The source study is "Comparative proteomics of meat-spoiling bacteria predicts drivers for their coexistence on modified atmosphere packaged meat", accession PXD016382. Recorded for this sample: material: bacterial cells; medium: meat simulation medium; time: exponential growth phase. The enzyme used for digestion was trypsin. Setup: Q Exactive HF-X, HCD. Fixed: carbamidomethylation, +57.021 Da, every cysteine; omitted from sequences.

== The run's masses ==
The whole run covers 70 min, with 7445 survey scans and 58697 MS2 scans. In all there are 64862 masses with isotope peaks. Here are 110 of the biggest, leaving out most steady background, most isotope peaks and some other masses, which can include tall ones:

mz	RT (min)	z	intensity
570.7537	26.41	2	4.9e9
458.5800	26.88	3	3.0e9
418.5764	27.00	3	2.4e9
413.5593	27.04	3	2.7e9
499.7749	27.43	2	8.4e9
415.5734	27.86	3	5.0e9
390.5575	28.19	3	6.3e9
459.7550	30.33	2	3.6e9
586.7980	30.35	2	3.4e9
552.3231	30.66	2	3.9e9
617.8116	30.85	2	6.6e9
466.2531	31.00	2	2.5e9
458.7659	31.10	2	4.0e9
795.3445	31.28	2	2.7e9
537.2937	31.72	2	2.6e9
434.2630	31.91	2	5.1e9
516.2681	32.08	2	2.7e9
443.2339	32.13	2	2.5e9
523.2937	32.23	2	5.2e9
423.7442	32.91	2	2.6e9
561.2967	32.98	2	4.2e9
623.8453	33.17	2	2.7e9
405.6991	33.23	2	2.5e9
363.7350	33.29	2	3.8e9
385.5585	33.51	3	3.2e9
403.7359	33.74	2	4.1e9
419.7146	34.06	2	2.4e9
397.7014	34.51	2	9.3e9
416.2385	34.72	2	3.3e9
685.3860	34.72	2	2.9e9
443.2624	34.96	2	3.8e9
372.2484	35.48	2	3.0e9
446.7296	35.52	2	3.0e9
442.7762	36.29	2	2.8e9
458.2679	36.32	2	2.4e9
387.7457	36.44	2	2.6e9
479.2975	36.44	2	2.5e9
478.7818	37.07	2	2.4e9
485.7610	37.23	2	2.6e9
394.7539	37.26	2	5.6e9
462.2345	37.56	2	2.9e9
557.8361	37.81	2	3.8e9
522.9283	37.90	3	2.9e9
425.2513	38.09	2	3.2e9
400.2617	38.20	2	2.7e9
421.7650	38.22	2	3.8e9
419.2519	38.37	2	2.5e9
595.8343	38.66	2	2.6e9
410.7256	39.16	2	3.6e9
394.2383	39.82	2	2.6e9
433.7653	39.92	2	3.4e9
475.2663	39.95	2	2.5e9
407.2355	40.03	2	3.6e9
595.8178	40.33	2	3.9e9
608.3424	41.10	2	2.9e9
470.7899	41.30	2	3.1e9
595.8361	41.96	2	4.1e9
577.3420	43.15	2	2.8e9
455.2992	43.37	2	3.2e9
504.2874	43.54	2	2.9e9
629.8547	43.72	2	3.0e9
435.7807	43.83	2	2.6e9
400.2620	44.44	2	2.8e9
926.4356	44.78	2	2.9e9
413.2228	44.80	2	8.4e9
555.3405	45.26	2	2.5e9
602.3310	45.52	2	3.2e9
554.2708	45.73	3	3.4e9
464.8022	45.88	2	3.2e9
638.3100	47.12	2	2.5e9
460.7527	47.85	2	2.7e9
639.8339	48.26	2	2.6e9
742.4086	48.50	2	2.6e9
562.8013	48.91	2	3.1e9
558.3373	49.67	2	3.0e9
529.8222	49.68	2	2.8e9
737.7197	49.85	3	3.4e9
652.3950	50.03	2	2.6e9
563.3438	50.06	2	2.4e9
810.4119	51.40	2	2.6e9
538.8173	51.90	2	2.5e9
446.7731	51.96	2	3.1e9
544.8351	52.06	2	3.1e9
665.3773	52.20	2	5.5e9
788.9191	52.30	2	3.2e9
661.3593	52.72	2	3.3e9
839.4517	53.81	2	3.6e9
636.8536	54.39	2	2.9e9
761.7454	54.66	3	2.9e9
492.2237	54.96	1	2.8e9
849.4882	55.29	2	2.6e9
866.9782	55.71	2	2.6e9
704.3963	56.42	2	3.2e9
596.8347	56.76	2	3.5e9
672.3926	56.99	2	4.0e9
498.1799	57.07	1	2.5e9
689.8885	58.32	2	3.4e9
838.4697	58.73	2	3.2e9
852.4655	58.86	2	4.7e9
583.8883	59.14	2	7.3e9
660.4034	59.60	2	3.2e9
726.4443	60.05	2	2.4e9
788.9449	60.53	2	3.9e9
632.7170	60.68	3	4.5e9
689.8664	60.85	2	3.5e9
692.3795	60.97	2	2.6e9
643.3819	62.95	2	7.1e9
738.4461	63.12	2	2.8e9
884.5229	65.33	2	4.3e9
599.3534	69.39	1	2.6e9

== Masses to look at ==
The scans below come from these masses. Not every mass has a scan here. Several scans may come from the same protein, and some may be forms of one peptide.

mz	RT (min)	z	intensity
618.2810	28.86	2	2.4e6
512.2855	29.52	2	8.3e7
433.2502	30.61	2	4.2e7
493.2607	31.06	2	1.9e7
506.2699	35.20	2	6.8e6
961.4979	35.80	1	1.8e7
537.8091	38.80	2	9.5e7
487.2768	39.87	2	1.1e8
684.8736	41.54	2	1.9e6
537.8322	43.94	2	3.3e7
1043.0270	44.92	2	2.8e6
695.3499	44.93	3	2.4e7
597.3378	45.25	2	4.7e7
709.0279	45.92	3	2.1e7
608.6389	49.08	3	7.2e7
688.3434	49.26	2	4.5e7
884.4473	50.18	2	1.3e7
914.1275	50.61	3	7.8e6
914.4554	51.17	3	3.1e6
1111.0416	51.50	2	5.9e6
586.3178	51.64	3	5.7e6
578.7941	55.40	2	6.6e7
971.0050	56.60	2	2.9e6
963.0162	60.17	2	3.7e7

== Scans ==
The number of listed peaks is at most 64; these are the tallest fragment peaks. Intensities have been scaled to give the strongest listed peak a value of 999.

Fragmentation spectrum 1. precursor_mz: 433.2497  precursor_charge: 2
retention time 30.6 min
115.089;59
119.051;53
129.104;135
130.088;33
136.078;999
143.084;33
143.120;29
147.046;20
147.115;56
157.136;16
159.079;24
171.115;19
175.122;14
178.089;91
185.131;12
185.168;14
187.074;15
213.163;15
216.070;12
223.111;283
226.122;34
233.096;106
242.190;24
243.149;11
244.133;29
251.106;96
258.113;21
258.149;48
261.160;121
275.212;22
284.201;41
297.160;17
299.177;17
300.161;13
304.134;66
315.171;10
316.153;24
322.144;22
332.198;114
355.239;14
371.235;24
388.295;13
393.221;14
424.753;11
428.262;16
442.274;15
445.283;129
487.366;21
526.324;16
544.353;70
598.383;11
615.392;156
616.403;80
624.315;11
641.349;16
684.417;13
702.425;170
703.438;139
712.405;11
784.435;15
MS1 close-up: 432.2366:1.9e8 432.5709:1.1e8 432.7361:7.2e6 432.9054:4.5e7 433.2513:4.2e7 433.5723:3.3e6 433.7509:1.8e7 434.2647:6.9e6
Hits:
1. YSAVLANK, 99%
Marked peaks: 129.104 -> y(1)-H2O; 130.088 -> y(1)-NH3; 136.078 -> imm(Y); 143.120 -> internal-AV-CO; 147.115 -> y(1); 157.136 -> internal-LA-CO; 159.079 -> internal-SA; 171.115 -> internal-AV; 185.131 -> internal-LA; 185.168 -> internal-VL-CO; 213.163 -> internal-VL; 223.111 -> a(2); 233.096 -> b(2)-H2O; 243.149 -> y(2)-H2O; 244.133 -> y(2)-NH3; 251.106 -> b(2); 258.149 -> internal-SAV; 261.160 -> y(2); 284.201 -> internal-AVL; 299.177 -> internal-LAN; 304.134 -> b(3)-H2O; 315.171 -> y(3)-NH3; 322.144 -> b(3); 332.198 -> y(3); 355.239 -> internal-AVLA; 371.235 -> internal-SAVL; 445.283 -> y(4); 544.353 -> y(5); 615.392 -> y(6); 684.417 -> y(7)-H2O; 702.425 -> y(7)

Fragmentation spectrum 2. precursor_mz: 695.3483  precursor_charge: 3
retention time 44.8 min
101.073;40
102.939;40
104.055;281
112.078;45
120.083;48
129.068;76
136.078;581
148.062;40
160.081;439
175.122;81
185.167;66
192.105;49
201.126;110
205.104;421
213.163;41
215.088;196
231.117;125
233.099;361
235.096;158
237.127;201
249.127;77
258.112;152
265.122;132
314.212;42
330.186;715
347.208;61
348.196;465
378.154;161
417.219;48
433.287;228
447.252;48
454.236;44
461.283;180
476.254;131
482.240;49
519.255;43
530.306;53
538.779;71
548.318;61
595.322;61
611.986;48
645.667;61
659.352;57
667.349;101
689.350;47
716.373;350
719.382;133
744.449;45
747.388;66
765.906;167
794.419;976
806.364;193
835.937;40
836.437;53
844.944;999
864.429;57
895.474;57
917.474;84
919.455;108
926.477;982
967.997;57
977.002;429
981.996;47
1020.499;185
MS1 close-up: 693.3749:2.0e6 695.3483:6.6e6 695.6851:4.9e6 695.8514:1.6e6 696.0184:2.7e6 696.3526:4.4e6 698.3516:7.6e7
Hits:
1. MTYTGVNQILTDRDEATR, 99%
Marked peaks: 101.073 -> imm(Q); 104.055 -> imm(M); 136.078 -> imm(Y); 175.122 -> y(1); 205.104 -> a(2); 215.088 -> b(2)-H2O; 233.099 -> b(2); 237.127 -> internal-TY-CO; 265.122 -> internal-TY; 330.186 -> y(3)-NH3; 347.208 -> y(3); 378.154 -> b(3)-H2O; 476.254 -> y(4); 482.240 -> y(8)(2+); 538.779 -> y(9)(2+); 595.322 -> y(10)(2+); 659.352 -> y(11)(2+); 689.350 -> precursor-H2O(3+); 716.373 -> y(12)(2+); 747.388 -> y(6); 765.906 -> y(13)(2+); 794.419 -> y(14)(2+); 835.937 -> y(15)-H2O(2+); 836.437 -> y(15)-NH3(2+); 844.944 -> y(15)(2+); 917.474 -> y(16)-H2O(2+); 926.477 -> y(16)(2+); 967.997 -> y(17)-H2O(2+); 977.002 -> y(17)(2+)
Probable co-eluting peptide: GAEITISAEGADEK, 2+, precursor 695.85. Ions: 129.068 -> b(2); 258.112 -> b(3); 806.364 -> y(8); 919.455 -> y(9); 1020.499 -> y(10)

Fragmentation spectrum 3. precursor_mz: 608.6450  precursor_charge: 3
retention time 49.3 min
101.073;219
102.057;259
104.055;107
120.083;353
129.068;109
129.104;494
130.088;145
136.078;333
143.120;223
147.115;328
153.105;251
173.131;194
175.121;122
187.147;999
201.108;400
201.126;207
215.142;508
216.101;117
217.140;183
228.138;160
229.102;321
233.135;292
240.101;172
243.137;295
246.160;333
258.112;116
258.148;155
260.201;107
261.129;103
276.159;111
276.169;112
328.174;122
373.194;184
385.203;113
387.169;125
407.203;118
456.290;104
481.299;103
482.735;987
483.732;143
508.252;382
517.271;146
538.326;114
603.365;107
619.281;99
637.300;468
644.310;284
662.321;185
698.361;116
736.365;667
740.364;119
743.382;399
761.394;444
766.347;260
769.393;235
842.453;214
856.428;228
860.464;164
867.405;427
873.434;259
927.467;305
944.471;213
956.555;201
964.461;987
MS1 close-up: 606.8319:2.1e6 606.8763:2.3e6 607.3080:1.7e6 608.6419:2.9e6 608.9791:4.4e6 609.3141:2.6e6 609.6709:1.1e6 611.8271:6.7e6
Hits:
1. EQFKEVVPMVETMEK, 99%
Marked peaks: 101.073 -> imm(Q); 102.057 -> a(1); 104.055 -> imm(M); 120.083 -> imm(F); 129.104 -> y(1)-H2O; 130.088 -> y(1)-NH3; 147.115 -> y(1); 201.108 -> internal-PM-CO; 229.102 -> internal-PM; 240.101 -> b(2)-H2O; 258.112 -> b(2); 258.148 -> y(2)-H2O; 276.159 -> y(2); 328.174 -> internal-VPM; 387.169 -> b(3)-H2O; 407.203 -> y(3); 456.290 -> internal-KEVV; 482.735 -> y(8)(2+); 508.252 -> y(4); 619.281 -> y(5)-H2O; 637.300 -> y(5); 644.310 -> b(5)-H2O; 662.321 -> b(5); 736.365 -> y(6); 743.382 -> b(6)-H2O; 761.394 -> b(6); 842.453 -> b(7)-H2O; 860.464 -> b(7); 867.405 -> y(7); 964.461 -> y(8)
Probable co-eluting peptide: RNPIGYGDALEEFDAR, 3+, precursor 608.30. Ions: 175.121 -> y(1); 246.160 -> y(2); 481.299 -> b(4); 766.347 -> y(6); 873.434 -> b(8); 944.471 -> b(9)

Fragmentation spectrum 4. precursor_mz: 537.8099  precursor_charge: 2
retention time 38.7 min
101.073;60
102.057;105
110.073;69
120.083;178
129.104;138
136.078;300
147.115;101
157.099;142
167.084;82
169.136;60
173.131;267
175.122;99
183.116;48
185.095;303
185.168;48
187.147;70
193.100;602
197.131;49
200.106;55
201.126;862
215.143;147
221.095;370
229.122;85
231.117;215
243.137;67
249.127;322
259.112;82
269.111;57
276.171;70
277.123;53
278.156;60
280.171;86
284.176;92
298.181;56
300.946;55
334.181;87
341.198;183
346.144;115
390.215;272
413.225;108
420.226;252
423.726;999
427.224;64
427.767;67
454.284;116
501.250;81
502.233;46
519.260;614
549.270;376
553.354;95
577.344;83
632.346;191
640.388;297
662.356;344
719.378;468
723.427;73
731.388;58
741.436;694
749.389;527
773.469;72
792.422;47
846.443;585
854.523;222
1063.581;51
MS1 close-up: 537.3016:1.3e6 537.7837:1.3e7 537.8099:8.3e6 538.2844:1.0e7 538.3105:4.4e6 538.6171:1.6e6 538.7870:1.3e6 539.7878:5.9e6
Hits:
1. GYITSVIGHK, 99%
Marked peaks: 110.073 -> imm(H); 129.104 -> y(1)-H2O; 136.078 -> imm(Y); 147.115 -> y(1); 193.100 -> a(2); 221.095 -> b(2); 284.176 -> y(2); 334.181 -> b(3); 341.198 -> y(3); 427.767 -> y(8)(2+); 454.284 -> y(4); 553.354 -> y(5); 640.388 -> y(6); 723.427 -> y(7)-H2O; 741.436 -> y(7); 854.523 -> y(8)

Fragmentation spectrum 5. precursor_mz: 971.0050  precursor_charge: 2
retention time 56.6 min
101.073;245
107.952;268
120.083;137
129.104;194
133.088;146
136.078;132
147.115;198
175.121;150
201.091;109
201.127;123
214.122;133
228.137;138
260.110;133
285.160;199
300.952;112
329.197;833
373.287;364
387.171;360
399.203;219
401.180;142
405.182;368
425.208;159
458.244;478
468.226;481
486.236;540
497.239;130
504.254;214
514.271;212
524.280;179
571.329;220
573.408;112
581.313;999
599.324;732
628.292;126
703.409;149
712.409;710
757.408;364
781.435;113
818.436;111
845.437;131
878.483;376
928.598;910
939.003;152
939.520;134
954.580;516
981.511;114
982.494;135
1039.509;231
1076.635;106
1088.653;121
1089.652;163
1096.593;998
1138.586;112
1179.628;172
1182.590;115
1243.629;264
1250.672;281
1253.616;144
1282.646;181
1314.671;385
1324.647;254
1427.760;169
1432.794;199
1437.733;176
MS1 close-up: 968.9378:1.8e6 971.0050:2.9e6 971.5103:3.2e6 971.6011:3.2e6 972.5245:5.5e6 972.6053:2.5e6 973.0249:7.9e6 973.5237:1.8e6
Hits:
1. ISANQLAM[Oxidation]PEIWIEPGR, 90%
Marked peaks: 101.073 -> imm(Q); 175.121 -> y(1); 201.127 -> b(2); 329.197 -> y(3); 458.244 -> y(4); 497.239 -> b(5)-NH3; 514.271 -> b(5); 571.329 -> y(5); 757.408 -> y(6); 781.435 -> b(8)-CH4SO; 845.437 -> b(8); 878.483 -> b(9)-CH4SO; 1096.593 -> y(9); 1179.628 -> y(10)-CH4SO; 1243.629 -> y(10); 1250.672 -> y(11)-CH4SO; 1314.671 -> y(11); 1427.760 -> y(12)

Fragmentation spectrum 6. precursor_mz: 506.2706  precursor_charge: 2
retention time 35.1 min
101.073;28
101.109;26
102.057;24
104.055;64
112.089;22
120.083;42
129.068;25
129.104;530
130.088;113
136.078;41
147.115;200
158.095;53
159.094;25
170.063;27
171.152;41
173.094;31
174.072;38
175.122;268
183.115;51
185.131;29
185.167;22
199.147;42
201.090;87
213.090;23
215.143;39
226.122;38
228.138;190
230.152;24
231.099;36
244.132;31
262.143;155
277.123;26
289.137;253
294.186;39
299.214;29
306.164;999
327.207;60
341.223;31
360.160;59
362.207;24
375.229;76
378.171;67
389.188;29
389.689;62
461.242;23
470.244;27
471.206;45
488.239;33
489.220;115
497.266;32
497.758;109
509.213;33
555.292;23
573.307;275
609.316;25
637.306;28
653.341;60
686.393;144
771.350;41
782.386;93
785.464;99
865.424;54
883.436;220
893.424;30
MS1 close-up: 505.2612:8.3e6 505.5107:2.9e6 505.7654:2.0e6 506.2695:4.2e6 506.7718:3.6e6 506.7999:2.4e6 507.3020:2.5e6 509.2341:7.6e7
Hits:
1. KTEFMLDK, 99%
Marked peaks: 101.109 -> a(1); 102.057 -> imm(E); 104.055 -> imm(M); 120.083 -> imm(F); 129.104 -> y(1)-H2O; 130.088 -> y(1)-NH3; 147.115 -> y(1); 230.152 -> b(2); 244.132 -> y(2)-H2O; 262.143 -> y(2); 360.160 -> internal-TEF-H2O; 375.229 -> y(3); 378.171 -> internal-TEF; 497.266 -> precursor-H2O(2+); 497.758 -> precursor-NH3(2+); 509.213 -> internal-TEFM; 609.316 -> a(5); 637.306 -> b(5); 653.341 -> y(5); 782.386 -> y(6); 865.424 -> b(7); 883.436 -> y(7)
Probable co-eluting peptide: GAVVLPNGTGK, 2+, precursor 506.80. Ions: 129.068 -> b(2); 228.138 -> b(3); 327.207 -> b(4); 362.207 -> y(4); 573.307 -> y(6); 686.393 -> y(7); 785.464 -> y(8)

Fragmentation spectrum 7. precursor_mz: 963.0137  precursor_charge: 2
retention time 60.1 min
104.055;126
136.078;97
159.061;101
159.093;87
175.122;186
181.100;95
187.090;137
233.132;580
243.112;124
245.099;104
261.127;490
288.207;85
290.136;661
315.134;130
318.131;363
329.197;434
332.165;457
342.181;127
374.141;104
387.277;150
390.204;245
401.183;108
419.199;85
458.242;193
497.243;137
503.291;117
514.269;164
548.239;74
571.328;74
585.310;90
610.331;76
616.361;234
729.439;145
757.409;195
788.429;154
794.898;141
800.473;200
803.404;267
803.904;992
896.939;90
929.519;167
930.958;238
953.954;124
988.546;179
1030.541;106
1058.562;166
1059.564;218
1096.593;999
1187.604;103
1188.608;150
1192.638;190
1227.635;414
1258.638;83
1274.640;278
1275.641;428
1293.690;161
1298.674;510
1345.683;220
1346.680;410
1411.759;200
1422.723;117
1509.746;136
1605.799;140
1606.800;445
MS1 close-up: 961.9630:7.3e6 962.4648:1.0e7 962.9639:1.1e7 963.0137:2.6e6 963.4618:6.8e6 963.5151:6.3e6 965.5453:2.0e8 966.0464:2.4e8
Against scan 5, the neutral mass is about 15.98 Da lighter. Shared peaks include that scan's b(5), y(1), y(3), y(4), y(5), y(6) and y(9). Moved by the same mass: that scan's y(10) to 1227.635, y(11) to 1298.674, y(12) to 1411.759.
Hits:
1. ISANQLAMPEIWIEPGR, 99%
Marked peaks: 104.055 -> imm(M); 159.093 -> imm(W); 175.122 -> y(1); 329.197 -> y(3); 401.183 -> internal-SANQ; 458.242 -> y(4); 497.243 -> b(5)-NH3; 514.269 -> b(5); 571.328 -> y(5); 610.331 -> b(6)-NH3; 757.409 -> y(6); 1096.593 -> y(9); 1227.635 -> y(10); 1298.674 -> y(11); 1411.759 -> y(12)
Probable co-eluting peptide: MWPYASEEEALNDVLR, 2+, precursor 961.96. Ions: 288.207 -> y(2); 318.131 -> b(2); 387.277 -> y(3); 729.439 -> y(6); 800.473 -> y(7); 929.519 -> y(8); 1058.562 -> y(9); 1187.604 -> y(10); 1274.640 -> y(11); 1345.683 -> y(12); 1605.799 -> y(14)

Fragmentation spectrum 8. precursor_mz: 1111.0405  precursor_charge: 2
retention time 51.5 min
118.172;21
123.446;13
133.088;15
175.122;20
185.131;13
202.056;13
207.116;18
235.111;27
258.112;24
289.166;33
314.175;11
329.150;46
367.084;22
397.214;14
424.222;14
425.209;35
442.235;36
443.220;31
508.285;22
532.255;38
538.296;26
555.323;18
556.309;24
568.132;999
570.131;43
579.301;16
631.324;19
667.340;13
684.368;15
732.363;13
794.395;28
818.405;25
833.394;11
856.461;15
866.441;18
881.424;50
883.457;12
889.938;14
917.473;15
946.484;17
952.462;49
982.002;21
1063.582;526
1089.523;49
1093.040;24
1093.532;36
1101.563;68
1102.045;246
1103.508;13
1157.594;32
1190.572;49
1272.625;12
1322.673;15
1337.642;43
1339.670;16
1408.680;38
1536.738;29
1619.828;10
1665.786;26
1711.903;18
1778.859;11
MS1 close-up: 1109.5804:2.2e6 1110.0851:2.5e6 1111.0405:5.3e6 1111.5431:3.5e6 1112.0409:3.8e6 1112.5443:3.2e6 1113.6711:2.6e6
Hits:
1. QEALLEQAFTHASYVNENR with an M+1 precursor, 90%
Marked peaks: 175.122 -> y(1); 258.112 -> b(2); 289.166 -> y(2); 314.175 -> internal-EAL; 329.150 -> b(3); 424.222 -> b(4)-H2O; 425.209 -> b(4)-NH3; 442.235 -> b(4); 532.255 -> y(4); 538.296 -> b(5)-NH3; 555.323 -> b(5); 631.324 -> y(5); 667.340 -> b(6)-NH3; 684.368 -> b(6); 794.395 -> y(6); 833.394 -> y(14)(2+); 866.441 -> b(8)-NH3; 881.424 -> y(7); 883.457 -> b(8); 889.938 -> y(15)(2+); 946.484 -> y(16)(2+); 952.462 -> y(8); 982.002 -> y(17)(2+); 1089.523 -> y(9); 1102.045 -> precursor-NH3(2+); 1190.572 -> y(10); 1337.642 -> y(11); 1408.680 -> y(12); 1536.738 -> y(13); 1665.786 -> y(14); 1778.859 -> y(15)

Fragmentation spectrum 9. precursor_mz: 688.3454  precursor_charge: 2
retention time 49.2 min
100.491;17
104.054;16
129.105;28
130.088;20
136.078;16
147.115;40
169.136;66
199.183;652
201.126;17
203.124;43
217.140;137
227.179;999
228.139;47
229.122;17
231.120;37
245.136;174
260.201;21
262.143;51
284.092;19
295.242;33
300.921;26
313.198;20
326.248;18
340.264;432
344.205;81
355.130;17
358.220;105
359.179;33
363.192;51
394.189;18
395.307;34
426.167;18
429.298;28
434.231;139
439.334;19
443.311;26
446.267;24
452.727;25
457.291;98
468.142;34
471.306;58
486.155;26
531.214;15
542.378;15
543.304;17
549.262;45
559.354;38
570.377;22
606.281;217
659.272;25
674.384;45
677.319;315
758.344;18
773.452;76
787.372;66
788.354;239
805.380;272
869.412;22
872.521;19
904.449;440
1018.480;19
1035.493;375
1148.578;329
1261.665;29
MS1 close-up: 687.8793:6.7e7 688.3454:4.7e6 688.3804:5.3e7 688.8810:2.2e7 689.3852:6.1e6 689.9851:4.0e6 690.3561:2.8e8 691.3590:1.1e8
Hits:
1. EGDDSVVDLGELK, 90%
Marked peaks: 129.105 -> y(1)-H2O; 130.088 -> y(1)-NH3; 147.115 -> y(1); 260.201 -> y(2); 284.092 -> b(3)-H2O; 446.267 -> y(4); 486.155 -> b(5)-H2O; 559.354 -> y(5); 674.384 -> y(6); 773.452 -> y(7); 872.521 -> y(8)
Probable co-eluting peptide: ILLMVQAGDATDK, 2+, precursor 687.88. Ions: 227.179 -> b(2); 262.143 -> y(2); 340.264 -> b(3); 363.192 -> y(3); 434.231 -> y(4); 471.306 -> b(4); 549.262 -> y(5); 570.377 -> b(5); 606.281 -> y(6); 677.319 -> y(7); 805.380 -> y(8); 904.449 -> y(9); 1035.493 -> y(10); 1148.578 -> y(11); 1261.665 -> y(12)

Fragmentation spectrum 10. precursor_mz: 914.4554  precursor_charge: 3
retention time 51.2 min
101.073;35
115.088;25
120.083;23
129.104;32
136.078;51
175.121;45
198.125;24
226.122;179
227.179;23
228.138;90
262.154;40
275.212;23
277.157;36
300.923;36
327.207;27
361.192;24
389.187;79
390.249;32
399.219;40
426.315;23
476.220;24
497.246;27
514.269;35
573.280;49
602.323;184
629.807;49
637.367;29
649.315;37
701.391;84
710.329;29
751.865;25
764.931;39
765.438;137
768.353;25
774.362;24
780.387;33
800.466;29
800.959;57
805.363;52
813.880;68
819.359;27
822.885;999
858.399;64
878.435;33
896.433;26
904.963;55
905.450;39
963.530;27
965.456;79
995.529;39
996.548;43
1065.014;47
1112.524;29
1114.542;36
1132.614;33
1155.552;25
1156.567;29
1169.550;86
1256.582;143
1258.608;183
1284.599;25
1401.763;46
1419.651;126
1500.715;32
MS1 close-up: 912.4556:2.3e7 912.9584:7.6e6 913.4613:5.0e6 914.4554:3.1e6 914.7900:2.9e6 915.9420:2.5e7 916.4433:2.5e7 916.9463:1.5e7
Hits:
1. GTQNLVGLYTEDTN[Deamidated]GDVYVVPDDKK, 70%
Marked peaks: 101.073 -> imm(Q); 129.104 -> y(1)-H2O; 136.078 -> imm(Y); 275.212 -> y(2); 497.246 -> b(5)-NH3; 514.269 -> b(5); 602.323 -> y(5); 701.391 -> y(6); 765.438 -> b(8)-H2O; 800.466 -> y(7); 963.530 -> y(8); 1065.014 -> y(19)(2+); 1114.542 -> y(20)(2+)

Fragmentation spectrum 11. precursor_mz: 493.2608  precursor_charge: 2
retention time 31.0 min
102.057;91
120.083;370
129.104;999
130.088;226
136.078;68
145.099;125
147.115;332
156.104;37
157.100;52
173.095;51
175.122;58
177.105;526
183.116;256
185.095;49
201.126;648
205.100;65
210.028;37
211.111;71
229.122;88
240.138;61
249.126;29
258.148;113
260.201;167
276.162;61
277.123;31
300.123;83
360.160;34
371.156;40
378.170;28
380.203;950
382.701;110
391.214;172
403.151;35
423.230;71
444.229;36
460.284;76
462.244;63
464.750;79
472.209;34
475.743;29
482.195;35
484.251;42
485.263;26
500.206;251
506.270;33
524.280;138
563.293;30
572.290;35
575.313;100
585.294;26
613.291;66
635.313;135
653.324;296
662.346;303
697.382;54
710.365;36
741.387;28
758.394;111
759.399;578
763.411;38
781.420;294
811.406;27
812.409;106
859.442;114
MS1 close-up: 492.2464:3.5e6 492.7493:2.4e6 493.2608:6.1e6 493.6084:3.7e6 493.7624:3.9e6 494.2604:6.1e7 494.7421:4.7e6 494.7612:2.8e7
Hits:
1. GFKETFEK, 99%
Marked peaks: 102.057 -> imm(E); 120.083 -> imm(F); 129.104 -> y(1)-H2O; 130.088 -> y(1)-NH3; 147.115 -> y(1); 177.105 -> a(2); 205.100 -> b(2); 258.148 -> y(2)-H2O; 276.162 -> y(2); 360.160 -> internal-ETF-H2O; 378.170 -> internal-ETF; 382.701 -> y(6)-NH3(2+); 391.214 -> y(6)(2+); 423.230 -> y(3); 444.229 -> b(4)-H2O; 462.244 -> b(4); 464.750 -> y(7)(2+); 484.251 -> precursor-H2O(2+); 506.270 -> y(4)-H2O; 524.280 -> y(4); 563.293 -> b(5); 635.313 -> y(5)-H2O; 653.324 -> y(5); 710.365 -> b(6); 763.411 -> y(6)-H2O; 781.420 -> y(6)

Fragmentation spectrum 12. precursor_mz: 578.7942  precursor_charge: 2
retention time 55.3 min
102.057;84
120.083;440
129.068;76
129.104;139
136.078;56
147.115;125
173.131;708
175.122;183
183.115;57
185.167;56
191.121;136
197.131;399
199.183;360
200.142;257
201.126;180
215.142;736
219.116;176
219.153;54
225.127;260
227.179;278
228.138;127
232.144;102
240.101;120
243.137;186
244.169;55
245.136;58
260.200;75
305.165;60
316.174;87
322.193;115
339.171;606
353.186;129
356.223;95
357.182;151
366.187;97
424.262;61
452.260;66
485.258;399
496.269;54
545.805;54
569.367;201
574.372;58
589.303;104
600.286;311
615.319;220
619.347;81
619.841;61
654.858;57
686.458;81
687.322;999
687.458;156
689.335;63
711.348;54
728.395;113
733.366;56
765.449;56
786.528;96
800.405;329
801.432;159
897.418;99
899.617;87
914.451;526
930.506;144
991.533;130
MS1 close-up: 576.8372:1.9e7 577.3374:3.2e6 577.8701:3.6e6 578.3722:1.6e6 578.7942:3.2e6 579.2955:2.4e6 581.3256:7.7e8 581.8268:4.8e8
Hits:
1. ELNLSDYFR, 99%
Marked peaks: 102.057 -> a(1); 120.083 -> imm(F); 136.078 -> imm(Y); 173.131 -> internal-LS-CO; 175.122 -> y(1); 183.115 -> internal-LS-H2O; 200.142 -> internal-LN-CO; 201.126 -> internal-LS; 215.142 -> a(2); 225.127 -> b(2)-H2O; 228.138 -> internal-LN; 243.137 -> b(2); 305.165 -> y(2)-NH3; 322.193 -> y(2); 339.171 -> b(3)-H2O; 357.182 -> b(3); 452.260 -> b(4)-H2O; 485.258 -> y(3); 600.286 -> y(4); 687.322 -> y(5); 800.405 -> y(6); 897.418 -> y(7)-NH3; 914.451 -> y(7)

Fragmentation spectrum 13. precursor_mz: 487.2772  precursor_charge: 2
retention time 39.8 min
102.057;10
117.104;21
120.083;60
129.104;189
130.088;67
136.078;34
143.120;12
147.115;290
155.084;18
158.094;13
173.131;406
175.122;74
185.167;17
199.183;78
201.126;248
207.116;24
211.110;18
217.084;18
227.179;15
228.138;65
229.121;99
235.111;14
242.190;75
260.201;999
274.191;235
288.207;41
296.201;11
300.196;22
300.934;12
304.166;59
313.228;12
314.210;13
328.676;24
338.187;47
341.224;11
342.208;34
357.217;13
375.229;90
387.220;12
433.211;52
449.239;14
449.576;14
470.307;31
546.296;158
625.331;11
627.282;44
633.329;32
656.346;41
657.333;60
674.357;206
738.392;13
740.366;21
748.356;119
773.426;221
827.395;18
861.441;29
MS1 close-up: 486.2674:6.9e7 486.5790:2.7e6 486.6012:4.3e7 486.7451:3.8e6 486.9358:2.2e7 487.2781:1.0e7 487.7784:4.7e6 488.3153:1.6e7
Hits:
1. SLVQLEER, 99%
Marked peaks: 102.057 -> imm(E); 158.094 -> y(1)-NH3; 173.131 -> a(2); 175.122 -> y(1); 201.126 -> b(2); 300.196 -> b(3); 304.166 -> y(2); 328.676 -> y(5)-H2O(2+); 341.224 -> internal-LVQ; 387.220 -> y(6)(2+); 433.211 -> y(3); 546.296 -> y(4); 656.346 -> y(5)-H2O; 657.333 -> y(5)-NH3; 674.357 -> y(5); 773.426 -> y(6)

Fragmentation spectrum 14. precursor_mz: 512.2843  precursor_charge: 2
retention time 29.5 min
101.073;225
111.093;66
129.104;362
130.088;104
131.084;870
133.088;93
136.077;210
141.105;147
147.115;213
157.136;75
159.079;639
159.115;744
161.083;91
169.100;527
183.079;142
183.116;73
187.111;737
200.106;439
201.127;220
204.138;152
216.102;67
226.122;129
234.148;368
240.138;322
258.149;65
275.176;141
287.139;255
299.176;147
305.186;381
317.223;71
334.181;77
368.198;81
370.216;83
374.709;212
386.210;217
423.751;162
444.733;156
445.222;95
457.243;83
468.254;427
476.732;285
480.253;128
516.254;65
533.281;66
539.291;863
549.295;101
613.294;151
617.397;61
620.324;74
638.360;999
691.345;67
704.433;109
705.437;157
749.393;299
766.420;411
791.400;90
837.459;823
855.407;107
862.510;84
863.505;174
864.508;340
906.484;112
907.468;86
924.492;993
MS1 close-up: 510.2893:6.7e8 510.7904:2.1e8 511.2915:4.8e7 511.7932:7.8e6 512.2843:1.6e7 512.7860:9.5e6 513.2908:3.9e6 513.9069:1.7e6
Hits:
1. VSAQVAYASK, 99%
Marked peaks: 101.073 -> imm(Q); 129.104 -> y(1)-H2O; 130.088 -> y(1)-NH3; 131.084 -> internal-SA-CO; 136.077 -> imm(Y); 147.115 -> y(1); 159.079 -> internal-SA; 159.115 -> a(2); 169.100 -> b(2)-H2O; 187.111 -> b(2); 200.106 -> internal-AQ; 234.148 -> y(2); 240.138 -> b(3)-H2O; 258.149 -> b(3); 287.139 -> internal-SAQ; 299.176 -> internal-AQV; 305.186 -> y(3); 334.181 -> internal-VAY; 368.198 -> b(4)-H2O; 370.216 -> internal-AQVA; 374.709 -> y(7)-H2O(2+); 386.210 -> b(4); 468.254 -> y(4); 539.291 -> y(5); 638.360 -> y(6); 749.393 -> y(7)-NH3; 766.420 -> y(7); 837.459 -> y(8); 906.484 -> y(9)-H2O; 907.468 -> y(9)-NH3; 924.492 -> y(9)

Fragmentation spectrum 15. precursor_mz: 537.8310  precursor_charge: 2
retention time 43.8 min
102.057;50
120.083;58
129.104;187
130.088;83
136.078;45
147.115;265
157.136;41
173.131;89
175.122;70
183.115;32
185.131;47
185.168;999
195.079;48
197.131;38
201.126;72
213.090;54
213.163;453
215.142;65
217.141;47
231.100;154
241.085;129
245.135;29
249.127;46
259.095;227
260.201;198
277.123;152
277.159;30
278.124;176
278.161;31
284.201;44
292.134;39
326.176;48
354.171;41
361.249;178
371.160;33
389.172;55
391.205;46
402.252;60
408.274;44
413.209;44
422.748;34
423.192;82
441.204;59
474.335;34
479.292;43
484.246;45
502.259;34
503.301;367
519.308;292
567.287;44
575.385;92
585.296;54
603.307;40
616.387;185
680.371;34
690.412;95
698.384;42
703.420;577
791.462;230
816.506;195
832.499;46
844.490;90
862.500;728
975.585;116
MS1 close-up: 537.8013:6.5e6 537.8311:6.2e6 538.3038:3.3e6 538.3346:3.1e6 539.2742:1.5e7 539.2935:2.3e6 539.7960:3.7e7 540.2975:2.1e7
Hits:
1. VLATDTITLK, 99%
Marked peaks: 129.104 -> y(1)-H2O; 130.088 -> y(1)-NH3; 147.115 -> y(1); 157.136 -> internal-LA-CO; 185.131 -> internal-LA; 185.168 -> a(2); 197.131 -> internal-TI-H2O; 213.163 -> b(2); 215.142 -> internal-TI; 260.201 -> y(2); 284.201 -> b(3); 361.249 -> y(3); 389.172 -> internal-ATDT; 422.748 -> y(8)-H2O(2+); 474.335 -> y(4); 479.292 -> y(9)-H2O(2+); 575.385 -> y(5); 690.412 -> y(6); 791.462 -> y(7); 844.490 -> y(8)-H2O; 862.500 -> y(8); 975.585 -> y(9)

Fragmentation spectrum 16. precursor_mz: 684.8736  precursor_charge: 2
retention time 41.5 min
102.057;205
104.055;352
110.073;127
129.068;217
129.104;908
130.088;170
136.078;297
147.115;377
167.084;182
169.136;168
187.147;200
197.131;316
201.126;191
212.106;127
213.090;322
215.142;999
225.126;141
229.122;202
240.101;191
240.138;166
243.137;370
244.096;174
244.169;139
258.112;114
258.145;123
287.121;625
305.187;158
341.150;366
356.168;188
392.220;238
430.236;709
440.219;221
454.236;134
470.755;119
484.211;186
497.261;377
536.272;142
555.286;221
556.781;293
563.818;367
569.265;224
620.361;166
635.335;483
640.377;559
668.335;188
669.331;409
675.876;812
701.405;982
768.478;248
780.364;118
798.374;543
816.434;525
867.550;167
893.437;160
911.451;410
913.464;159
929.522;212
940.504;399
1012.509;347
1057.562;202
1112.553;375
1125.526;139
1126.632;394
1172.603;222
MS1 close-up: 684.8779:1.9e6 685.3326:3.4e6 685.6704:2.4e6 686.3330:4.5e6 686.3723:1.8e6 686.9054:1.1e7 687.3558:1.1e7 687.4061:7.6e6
Hits:
1. VPDQIDPATIGSR, 90%
Marked peaks: 169.136 -> a(2); 197.131 -> b(2); 440.219 -> b(4); 635.335 -> y(12)(2+); 668.335 -> b(6); 701.405 -> y(7); 816.434 -> y(8); 929.522 -> y(9); 1172.603 -> y(11)

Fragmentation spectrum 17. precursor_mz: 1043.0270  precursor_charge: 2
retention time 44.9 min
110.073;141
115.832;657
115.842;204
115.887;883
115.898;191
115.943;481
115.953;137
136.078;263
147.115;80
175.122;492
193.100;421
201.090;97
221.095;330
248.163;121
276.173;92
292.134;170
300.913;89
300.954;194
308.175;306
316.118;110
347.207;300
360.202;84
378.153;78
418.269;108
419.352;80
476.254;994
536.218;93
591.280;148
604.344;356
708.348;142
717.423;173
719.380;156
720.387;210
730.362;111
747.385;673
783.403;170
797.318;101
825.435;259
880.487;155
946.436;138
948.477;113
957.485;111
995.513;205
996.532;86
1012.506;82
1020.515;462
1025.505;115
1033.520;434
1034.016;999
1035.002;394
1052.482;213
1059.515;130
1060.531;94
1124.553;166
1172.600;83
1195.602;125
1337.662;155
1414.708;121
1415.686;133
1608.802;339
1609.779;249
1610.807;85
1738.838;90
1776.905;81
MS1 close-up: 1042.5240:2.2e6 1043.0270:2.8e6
Hits:
1. MTYTGVNQILTDRDEATR with an M+1 precursor, 90%
Marked peaks: 136.078 -> imm(Y); 175.122 -> y(1); 276.173 -> y(2); 316.118 -> internal-DEA; 347.207 -> y(3); 378.153 -> b(3)-H2O; 476.254 -> y(4); 591.280 -> y(5); 730.362 -> y(6)-NH3; 747.385 -> y(6); 946.436 -> y(8)-NH3; 1033.520 -> precursor-H2O(2+); 1034.016 -> precursor-NH3(2+); 1059.515 -> y(9)-NH3; 1172.600 -> y(10)-NH3; 1337.662 -> b(12); 1414.708 -> y(12)-NH3; 1608.802 -> b(14)

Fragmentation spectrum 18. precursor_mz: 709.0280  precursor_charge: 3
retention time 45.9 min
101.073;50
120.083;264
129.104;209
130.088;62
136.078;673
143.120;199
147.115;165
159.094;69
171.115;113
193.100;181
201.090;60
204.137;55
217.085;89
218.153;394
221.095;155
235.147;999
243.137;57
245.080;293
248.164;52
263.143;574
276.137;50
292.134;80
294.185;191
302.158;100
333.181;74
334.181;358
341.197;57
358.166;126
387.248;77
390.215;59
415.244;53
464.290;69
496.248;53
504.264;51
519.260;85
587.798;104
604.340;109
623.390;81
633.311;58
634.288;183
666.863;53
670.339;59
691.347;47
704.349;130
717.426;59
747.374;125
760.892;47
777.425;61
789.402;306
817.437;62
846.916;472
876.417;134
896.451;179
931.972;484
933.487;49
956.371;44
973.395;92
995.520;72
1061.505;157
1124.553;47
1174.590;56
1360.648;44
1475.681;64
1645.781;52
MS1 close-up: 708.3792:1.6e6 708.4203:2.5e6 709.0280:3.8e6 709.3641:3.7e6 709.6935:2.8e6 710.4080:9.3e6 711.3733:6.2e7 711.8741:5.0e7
Hits:
1. YVAVDGGMGDNIRPALYDAK, 99%
Marked peaks: 129.104 -> y(1)-H2O; 130.088 -> y(1)-NH3; 136.078 -> imm(Y); 143.120 -> internal-VA-CO; 147.115 -> y(1); 171.115 -> internal-VA; 218.153 -> y(2); 235.147 -> a(2); 263.143 -> b(2); 333.181 -> y(3); 334.181 -> b(3); 415.244 -> b(4)-H2O; 496.248 -> y(4); 666.863 -> y(12)(2+); 760.892 -> y(14)(2+); 777.425 -> y(7); 789.402 -> y(15)(2+); 846.916 -> y(16)(2+); 896.451 -> y(17)(2+); 931.972 -> y(18)(2+)
Probable co-eluting peptide: GYAEDYLGEAVTK, 2+, precursor 708.35. Ions: 221.095 -> b(2); 248.164 -> y(2); 292.134 -> b(3); 604.340 -> y(6); 717.426 -> y(7); 995.520 -> y(9)

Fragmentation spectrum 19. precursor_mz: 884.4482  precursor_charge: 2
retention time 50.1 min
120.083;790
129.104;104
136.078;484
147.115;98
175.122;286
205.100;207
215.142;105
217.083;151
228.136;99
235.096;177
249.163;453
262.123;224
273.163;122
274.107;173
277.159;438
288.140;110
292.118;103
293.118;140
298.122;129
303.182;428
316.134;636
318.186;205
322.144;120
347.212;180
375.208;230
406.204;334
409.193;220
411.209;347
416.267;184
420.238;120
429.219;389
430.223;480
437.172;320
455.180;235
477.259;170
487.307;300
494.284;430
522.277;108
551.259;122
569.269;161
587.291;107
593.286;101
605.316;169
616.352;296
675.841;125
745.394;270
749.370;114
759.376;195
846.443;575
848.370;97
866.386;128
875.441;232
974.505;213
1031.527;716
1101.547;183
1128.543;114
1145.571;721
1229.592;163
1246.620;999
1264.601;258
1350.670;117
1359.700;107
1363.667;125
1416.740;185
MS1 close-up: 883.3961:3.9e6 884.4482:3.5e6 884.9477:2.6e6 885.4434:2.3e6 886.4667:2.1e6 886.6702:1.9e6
Hits:
1. FGFGLTNGQTEEAIQR, 99%
Marked peaks: 120.083 -> imm(F); 175.122 -> y(1); 205.100 -> b(2); 215.142 -> internal-LT; 262.123 -> internal-GFG; 303.182 -> y(2); 318.186 -> internal-FGL; 375.208 -> internal-GFGL; 409.193 -> b(4); 416.267 -> y(3); 487.307 -> y(4); 494.284 -> a(5); 522.277 -> b(5); 605.316 -> b(6)-H2O; 616.352 -> y(5); 745.394 -> y(6); 846.443 -> y(7); 875.441 -> precursor-H2O(2+); 974.505 -> y(8); 1031.527 -> y(9); 1128.543 -> y(10)-NH3; 1145.571 -> y(10); 1229.592 -> y(11)-NH3; 1246.620 -> y(11); 1359.700 -> y(12); 1416.740 -> y(13)
Probable co-eluting peptide: IYEVYDNITANYYK, 2+, precursor 884.94. Ions: 147.115 -> y(1); 277.159 -> b(2); 406.204 -> b(3); 587.291 -> y(4); 759.376 -> y(6); 1264.601 -> y(10); 1363.667 -> y(11)

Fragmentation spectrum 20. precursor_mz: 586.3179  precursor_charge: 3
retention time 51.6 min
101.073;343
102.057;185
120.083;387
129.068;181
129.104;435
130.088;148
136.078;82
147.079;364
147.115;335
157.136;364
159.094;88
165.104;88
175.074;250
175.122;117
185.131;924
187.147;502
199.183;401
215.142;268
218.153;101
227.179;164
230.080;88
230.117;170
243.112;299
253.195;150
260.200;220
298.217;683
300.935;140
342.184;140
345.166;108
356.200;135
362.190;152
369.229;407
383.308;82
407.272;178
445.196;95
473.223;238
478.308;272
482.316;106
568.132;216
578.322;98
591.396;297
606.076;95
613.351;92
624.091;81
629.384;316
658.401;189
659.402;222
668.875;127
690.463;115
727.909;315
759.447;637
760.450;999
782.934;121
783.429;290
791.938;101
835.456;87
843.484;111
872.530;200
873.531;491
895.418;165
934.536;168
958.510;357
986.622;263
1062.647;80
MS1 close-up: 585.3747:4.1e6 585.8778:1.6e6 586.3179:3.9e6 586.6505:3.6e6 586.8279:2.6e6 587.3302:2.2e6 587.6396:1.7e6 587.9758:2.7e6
Hits:
1. SSQTQYKDEVIAFLK, 99%
Marked peaks: 101.073 -> imm(Q); 102.057 -> imm(E); 120.083 -> imm(F); 129.104 -> y(1)-H2O; 130.088 -> y(1)-NH3; 136.078 -> imm(Y); 147.079 -> a(2); 147.115 -> y(1); 175.074 -> b(2); 260.200 -> y(2); 407.272 -> y(3); 478.308 -> y(4); 591.396 -> y(5); 613.351 -> y(10)(2+); 668.875 -> y(11)-NH3(2+); 690.463 -> y(6); 727.909 -> y(12)(2+); 782.934 -> y(13)-H2O(2+); 783.429 -> y(13)-NH3(2+); 791.938 -> y(13)(2+); 835.456 -> y(14)(2+); 934.536 -> y(8); 1062.647 -> y(9)
Probable co-eluting peptide: TLDDVFIPPR, 2+, precursor 586.83. Ions: 175.122 -> y(1); 215.142 -> b(2); 369.229 -> y(3); 445.196 -> b(4); 482.316 -> y(4); 629.384 -> y(5); 843.484 -> y(7); 958.510 -> y(8)

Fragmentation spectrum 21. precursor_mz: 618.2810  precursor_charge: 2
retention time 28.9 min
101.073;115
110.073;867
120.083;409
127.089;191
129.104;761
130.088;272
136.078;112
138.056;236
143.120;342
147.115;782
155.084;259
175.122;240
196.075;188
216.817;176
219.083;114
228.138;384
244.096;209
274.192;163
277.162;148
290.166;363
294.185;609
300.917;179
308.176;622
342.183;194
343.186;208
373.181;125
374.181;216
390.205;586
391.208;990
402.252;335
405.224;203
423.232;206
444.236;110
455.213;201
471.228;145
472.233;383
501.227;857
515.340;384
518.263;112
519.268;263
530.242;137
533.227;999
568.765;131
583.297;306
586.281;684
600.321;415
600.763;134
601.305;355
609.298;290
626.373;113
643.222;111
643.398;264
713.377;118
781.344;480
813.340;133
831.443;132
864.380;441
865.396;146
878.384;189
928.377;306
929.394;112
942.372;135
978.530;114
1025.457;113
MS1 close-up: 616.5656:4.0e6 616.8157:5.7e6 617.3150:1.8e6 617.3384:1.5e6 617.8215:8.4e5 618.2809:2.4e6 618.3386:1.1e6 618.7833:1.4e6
Hits:
1. GIHM[Oxidation]GDADEFK, 99%
Marked peaks: 110.073 -> imm(H); 120.083 -> imm(F); 129.104 -> y(1)-H2O; 130.088 -> y(1)-NH3; 143.120 -> a(2); 147.115 -> y(1); 244.096 -> internal-GDA; 277.162 -> y(2)-NH3; 290.166 -> b(3)-H2O; 294.185 -> y(2); 308.176 -> b(3); 405.224 -> y(3)-H2O; 423.232 -> y(3); 455.213 -> b(4); 501.227 -> y(9)-CH4SO(2+); 533.227 -> y(9)(2+); 586.281 -> precursor-CH4SO(2+); 609.298 -> y(5); 781.344 -> y(7); 813.340 -> b(8); 864.380 -> y(8)-CH4SO; 928.377 -> y(8); 942.372 -> b(9)

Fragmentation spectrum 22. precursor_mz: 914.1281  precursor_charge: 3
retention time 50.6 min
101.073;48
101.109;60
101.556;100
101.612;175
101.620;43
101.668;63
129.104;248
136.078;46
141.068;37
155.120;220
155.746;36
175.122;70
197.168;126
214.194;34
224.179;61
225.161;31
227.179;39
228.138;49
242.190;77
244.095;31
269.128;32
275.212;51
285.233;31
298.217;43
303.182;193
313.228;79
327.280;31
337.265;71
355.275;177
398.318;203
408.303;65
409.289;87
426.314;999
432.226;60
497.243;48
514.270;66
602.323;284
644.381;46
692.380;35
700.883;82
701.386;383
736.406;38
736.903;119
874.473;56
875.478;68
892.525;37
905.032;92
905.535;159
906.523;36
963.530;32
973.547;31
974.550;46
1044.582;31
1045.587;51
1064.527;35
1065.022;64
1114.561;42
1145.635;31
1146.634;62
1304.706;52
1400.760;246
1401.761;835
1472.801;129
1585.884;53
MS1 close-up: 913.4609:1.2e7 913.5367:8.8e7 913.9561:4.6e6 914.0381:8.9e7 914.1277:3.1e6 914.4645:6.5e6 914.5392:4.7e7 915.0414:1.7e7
Hits:
1. GTQNLVGLYTEDTNGDVYVVPDDKK, 90%
Marked peaks: 101.073 -> imm(Q); 101.109 -> imm(K); 129.104 -> y(1)-H2O; 136.078 -> imm(Y); 141.068 -> b(2)-H2O; 269.128 -> b(3)-H2O; 275.212 -> y(2); 497.243 -> b(5)-NH3; 514.270 -> b(5); 602.323 -> y(5); 963.530 -> y(8); 1044.582 -> y(9)-H2O; 1064.527 -> y(19)(2+); 1065.022 -> y(19)(2+) iso1
Probable co-eluting peptide: KLLAPGTTAVTELVEQR, 2+, precursor 913.54. Ions: 175.122 -> y(1); 242.190 -> b(2); 303.182 -> y(2); 355.275 -> b(3); 426.314 -> b(4); 432.226 -> y(3); 644.381 -> y(5); 874.473 -> y(7); 973.547 -> y(8); 1145.635 -> y(10); 1400.760 -> y(13)

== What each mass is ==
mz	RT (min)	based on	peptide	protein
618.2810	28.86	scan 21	GIHM[Oxidation]GDADEFK	rnr
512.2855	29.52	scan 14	VSAQVAYASK	lysA
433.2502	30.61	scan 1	YSAVLANK	lysA
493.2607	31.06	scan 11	GFKETFEK	lysA
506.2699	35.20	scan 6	KTEFMLDK	rnr
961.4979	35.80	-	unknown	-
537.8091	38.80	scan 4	GYITSVIGHK	rnr
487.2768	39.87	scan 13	SLVQLEER	rnr
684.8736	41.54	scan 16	VPDQIDPATIGSR	rnr
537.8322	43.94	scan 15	VLATDTITLK	lysA
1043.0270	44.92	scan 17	MTYTGVNQILTDRDEATR with an M+1 precursor	rnr
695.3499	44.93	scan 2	MTYTGVNQILTDRDEATR	rnr
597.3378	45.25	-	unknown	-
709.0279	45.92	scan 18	YVAVDGGMGDNIRPALYDAK	lysA
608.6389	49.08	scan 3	EQFKEVVPMVETMEK	rnr
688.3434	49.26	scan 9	EGDDSVVDLGELK	rnr
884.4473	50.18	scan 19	FGFGLTNGQTEEAIQR	lysA
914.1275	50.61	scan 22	GTQNLVGLYTEDTNGDVYVVPDDKK	rnr
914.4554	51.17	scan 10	GTQNLVGLYTEDTN[Deamidated]GDVYVVPDDKK (uncertain)	rnr, if the peptide is right
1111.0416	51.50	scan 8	QEALLEQAFTHASYVNENR with an M+1 precursor	rnc
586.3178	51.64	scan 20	SSQTQYKDEVIAFLK	rnr
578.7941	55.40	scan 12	ELNLSDYFR	rnc
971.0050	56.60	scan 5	ISANQLAM[Oxidation]PEIWIEPGR	lysA
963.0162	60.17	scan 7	ISANQLAMPEIWIEPGR	lysA

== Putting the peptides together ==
- Scans 1, 5, 7, 11, 14, 15, 18 and 19: 7 peptides of Diaminopimelate decarboxylase (lysA, A0A1D2KJ48). These scans cover residues 47-54, 57-66, 177-202, 277-293 and 318-345 of its 436 residues.
- Scans 2, 3, 4, 6, 9, 13, 16, 17, 20, 21 and 22: 10 peptides of Ribonuclease R (rnr, A0A1D2JW07). These scans cover residues 2-16, 31-41, 46-53, 138-162, 199-208, 239-251, 372-404, 622-629 and 713-725 of its 788 residues. Scan 10 may belong here too.
- Scans 8 and 12: 2 peptides of Ribonuclease 3 (rnc, A0A1D2KVZ1). These scans cover residues 17-35 and 92-100 of its 233 residues.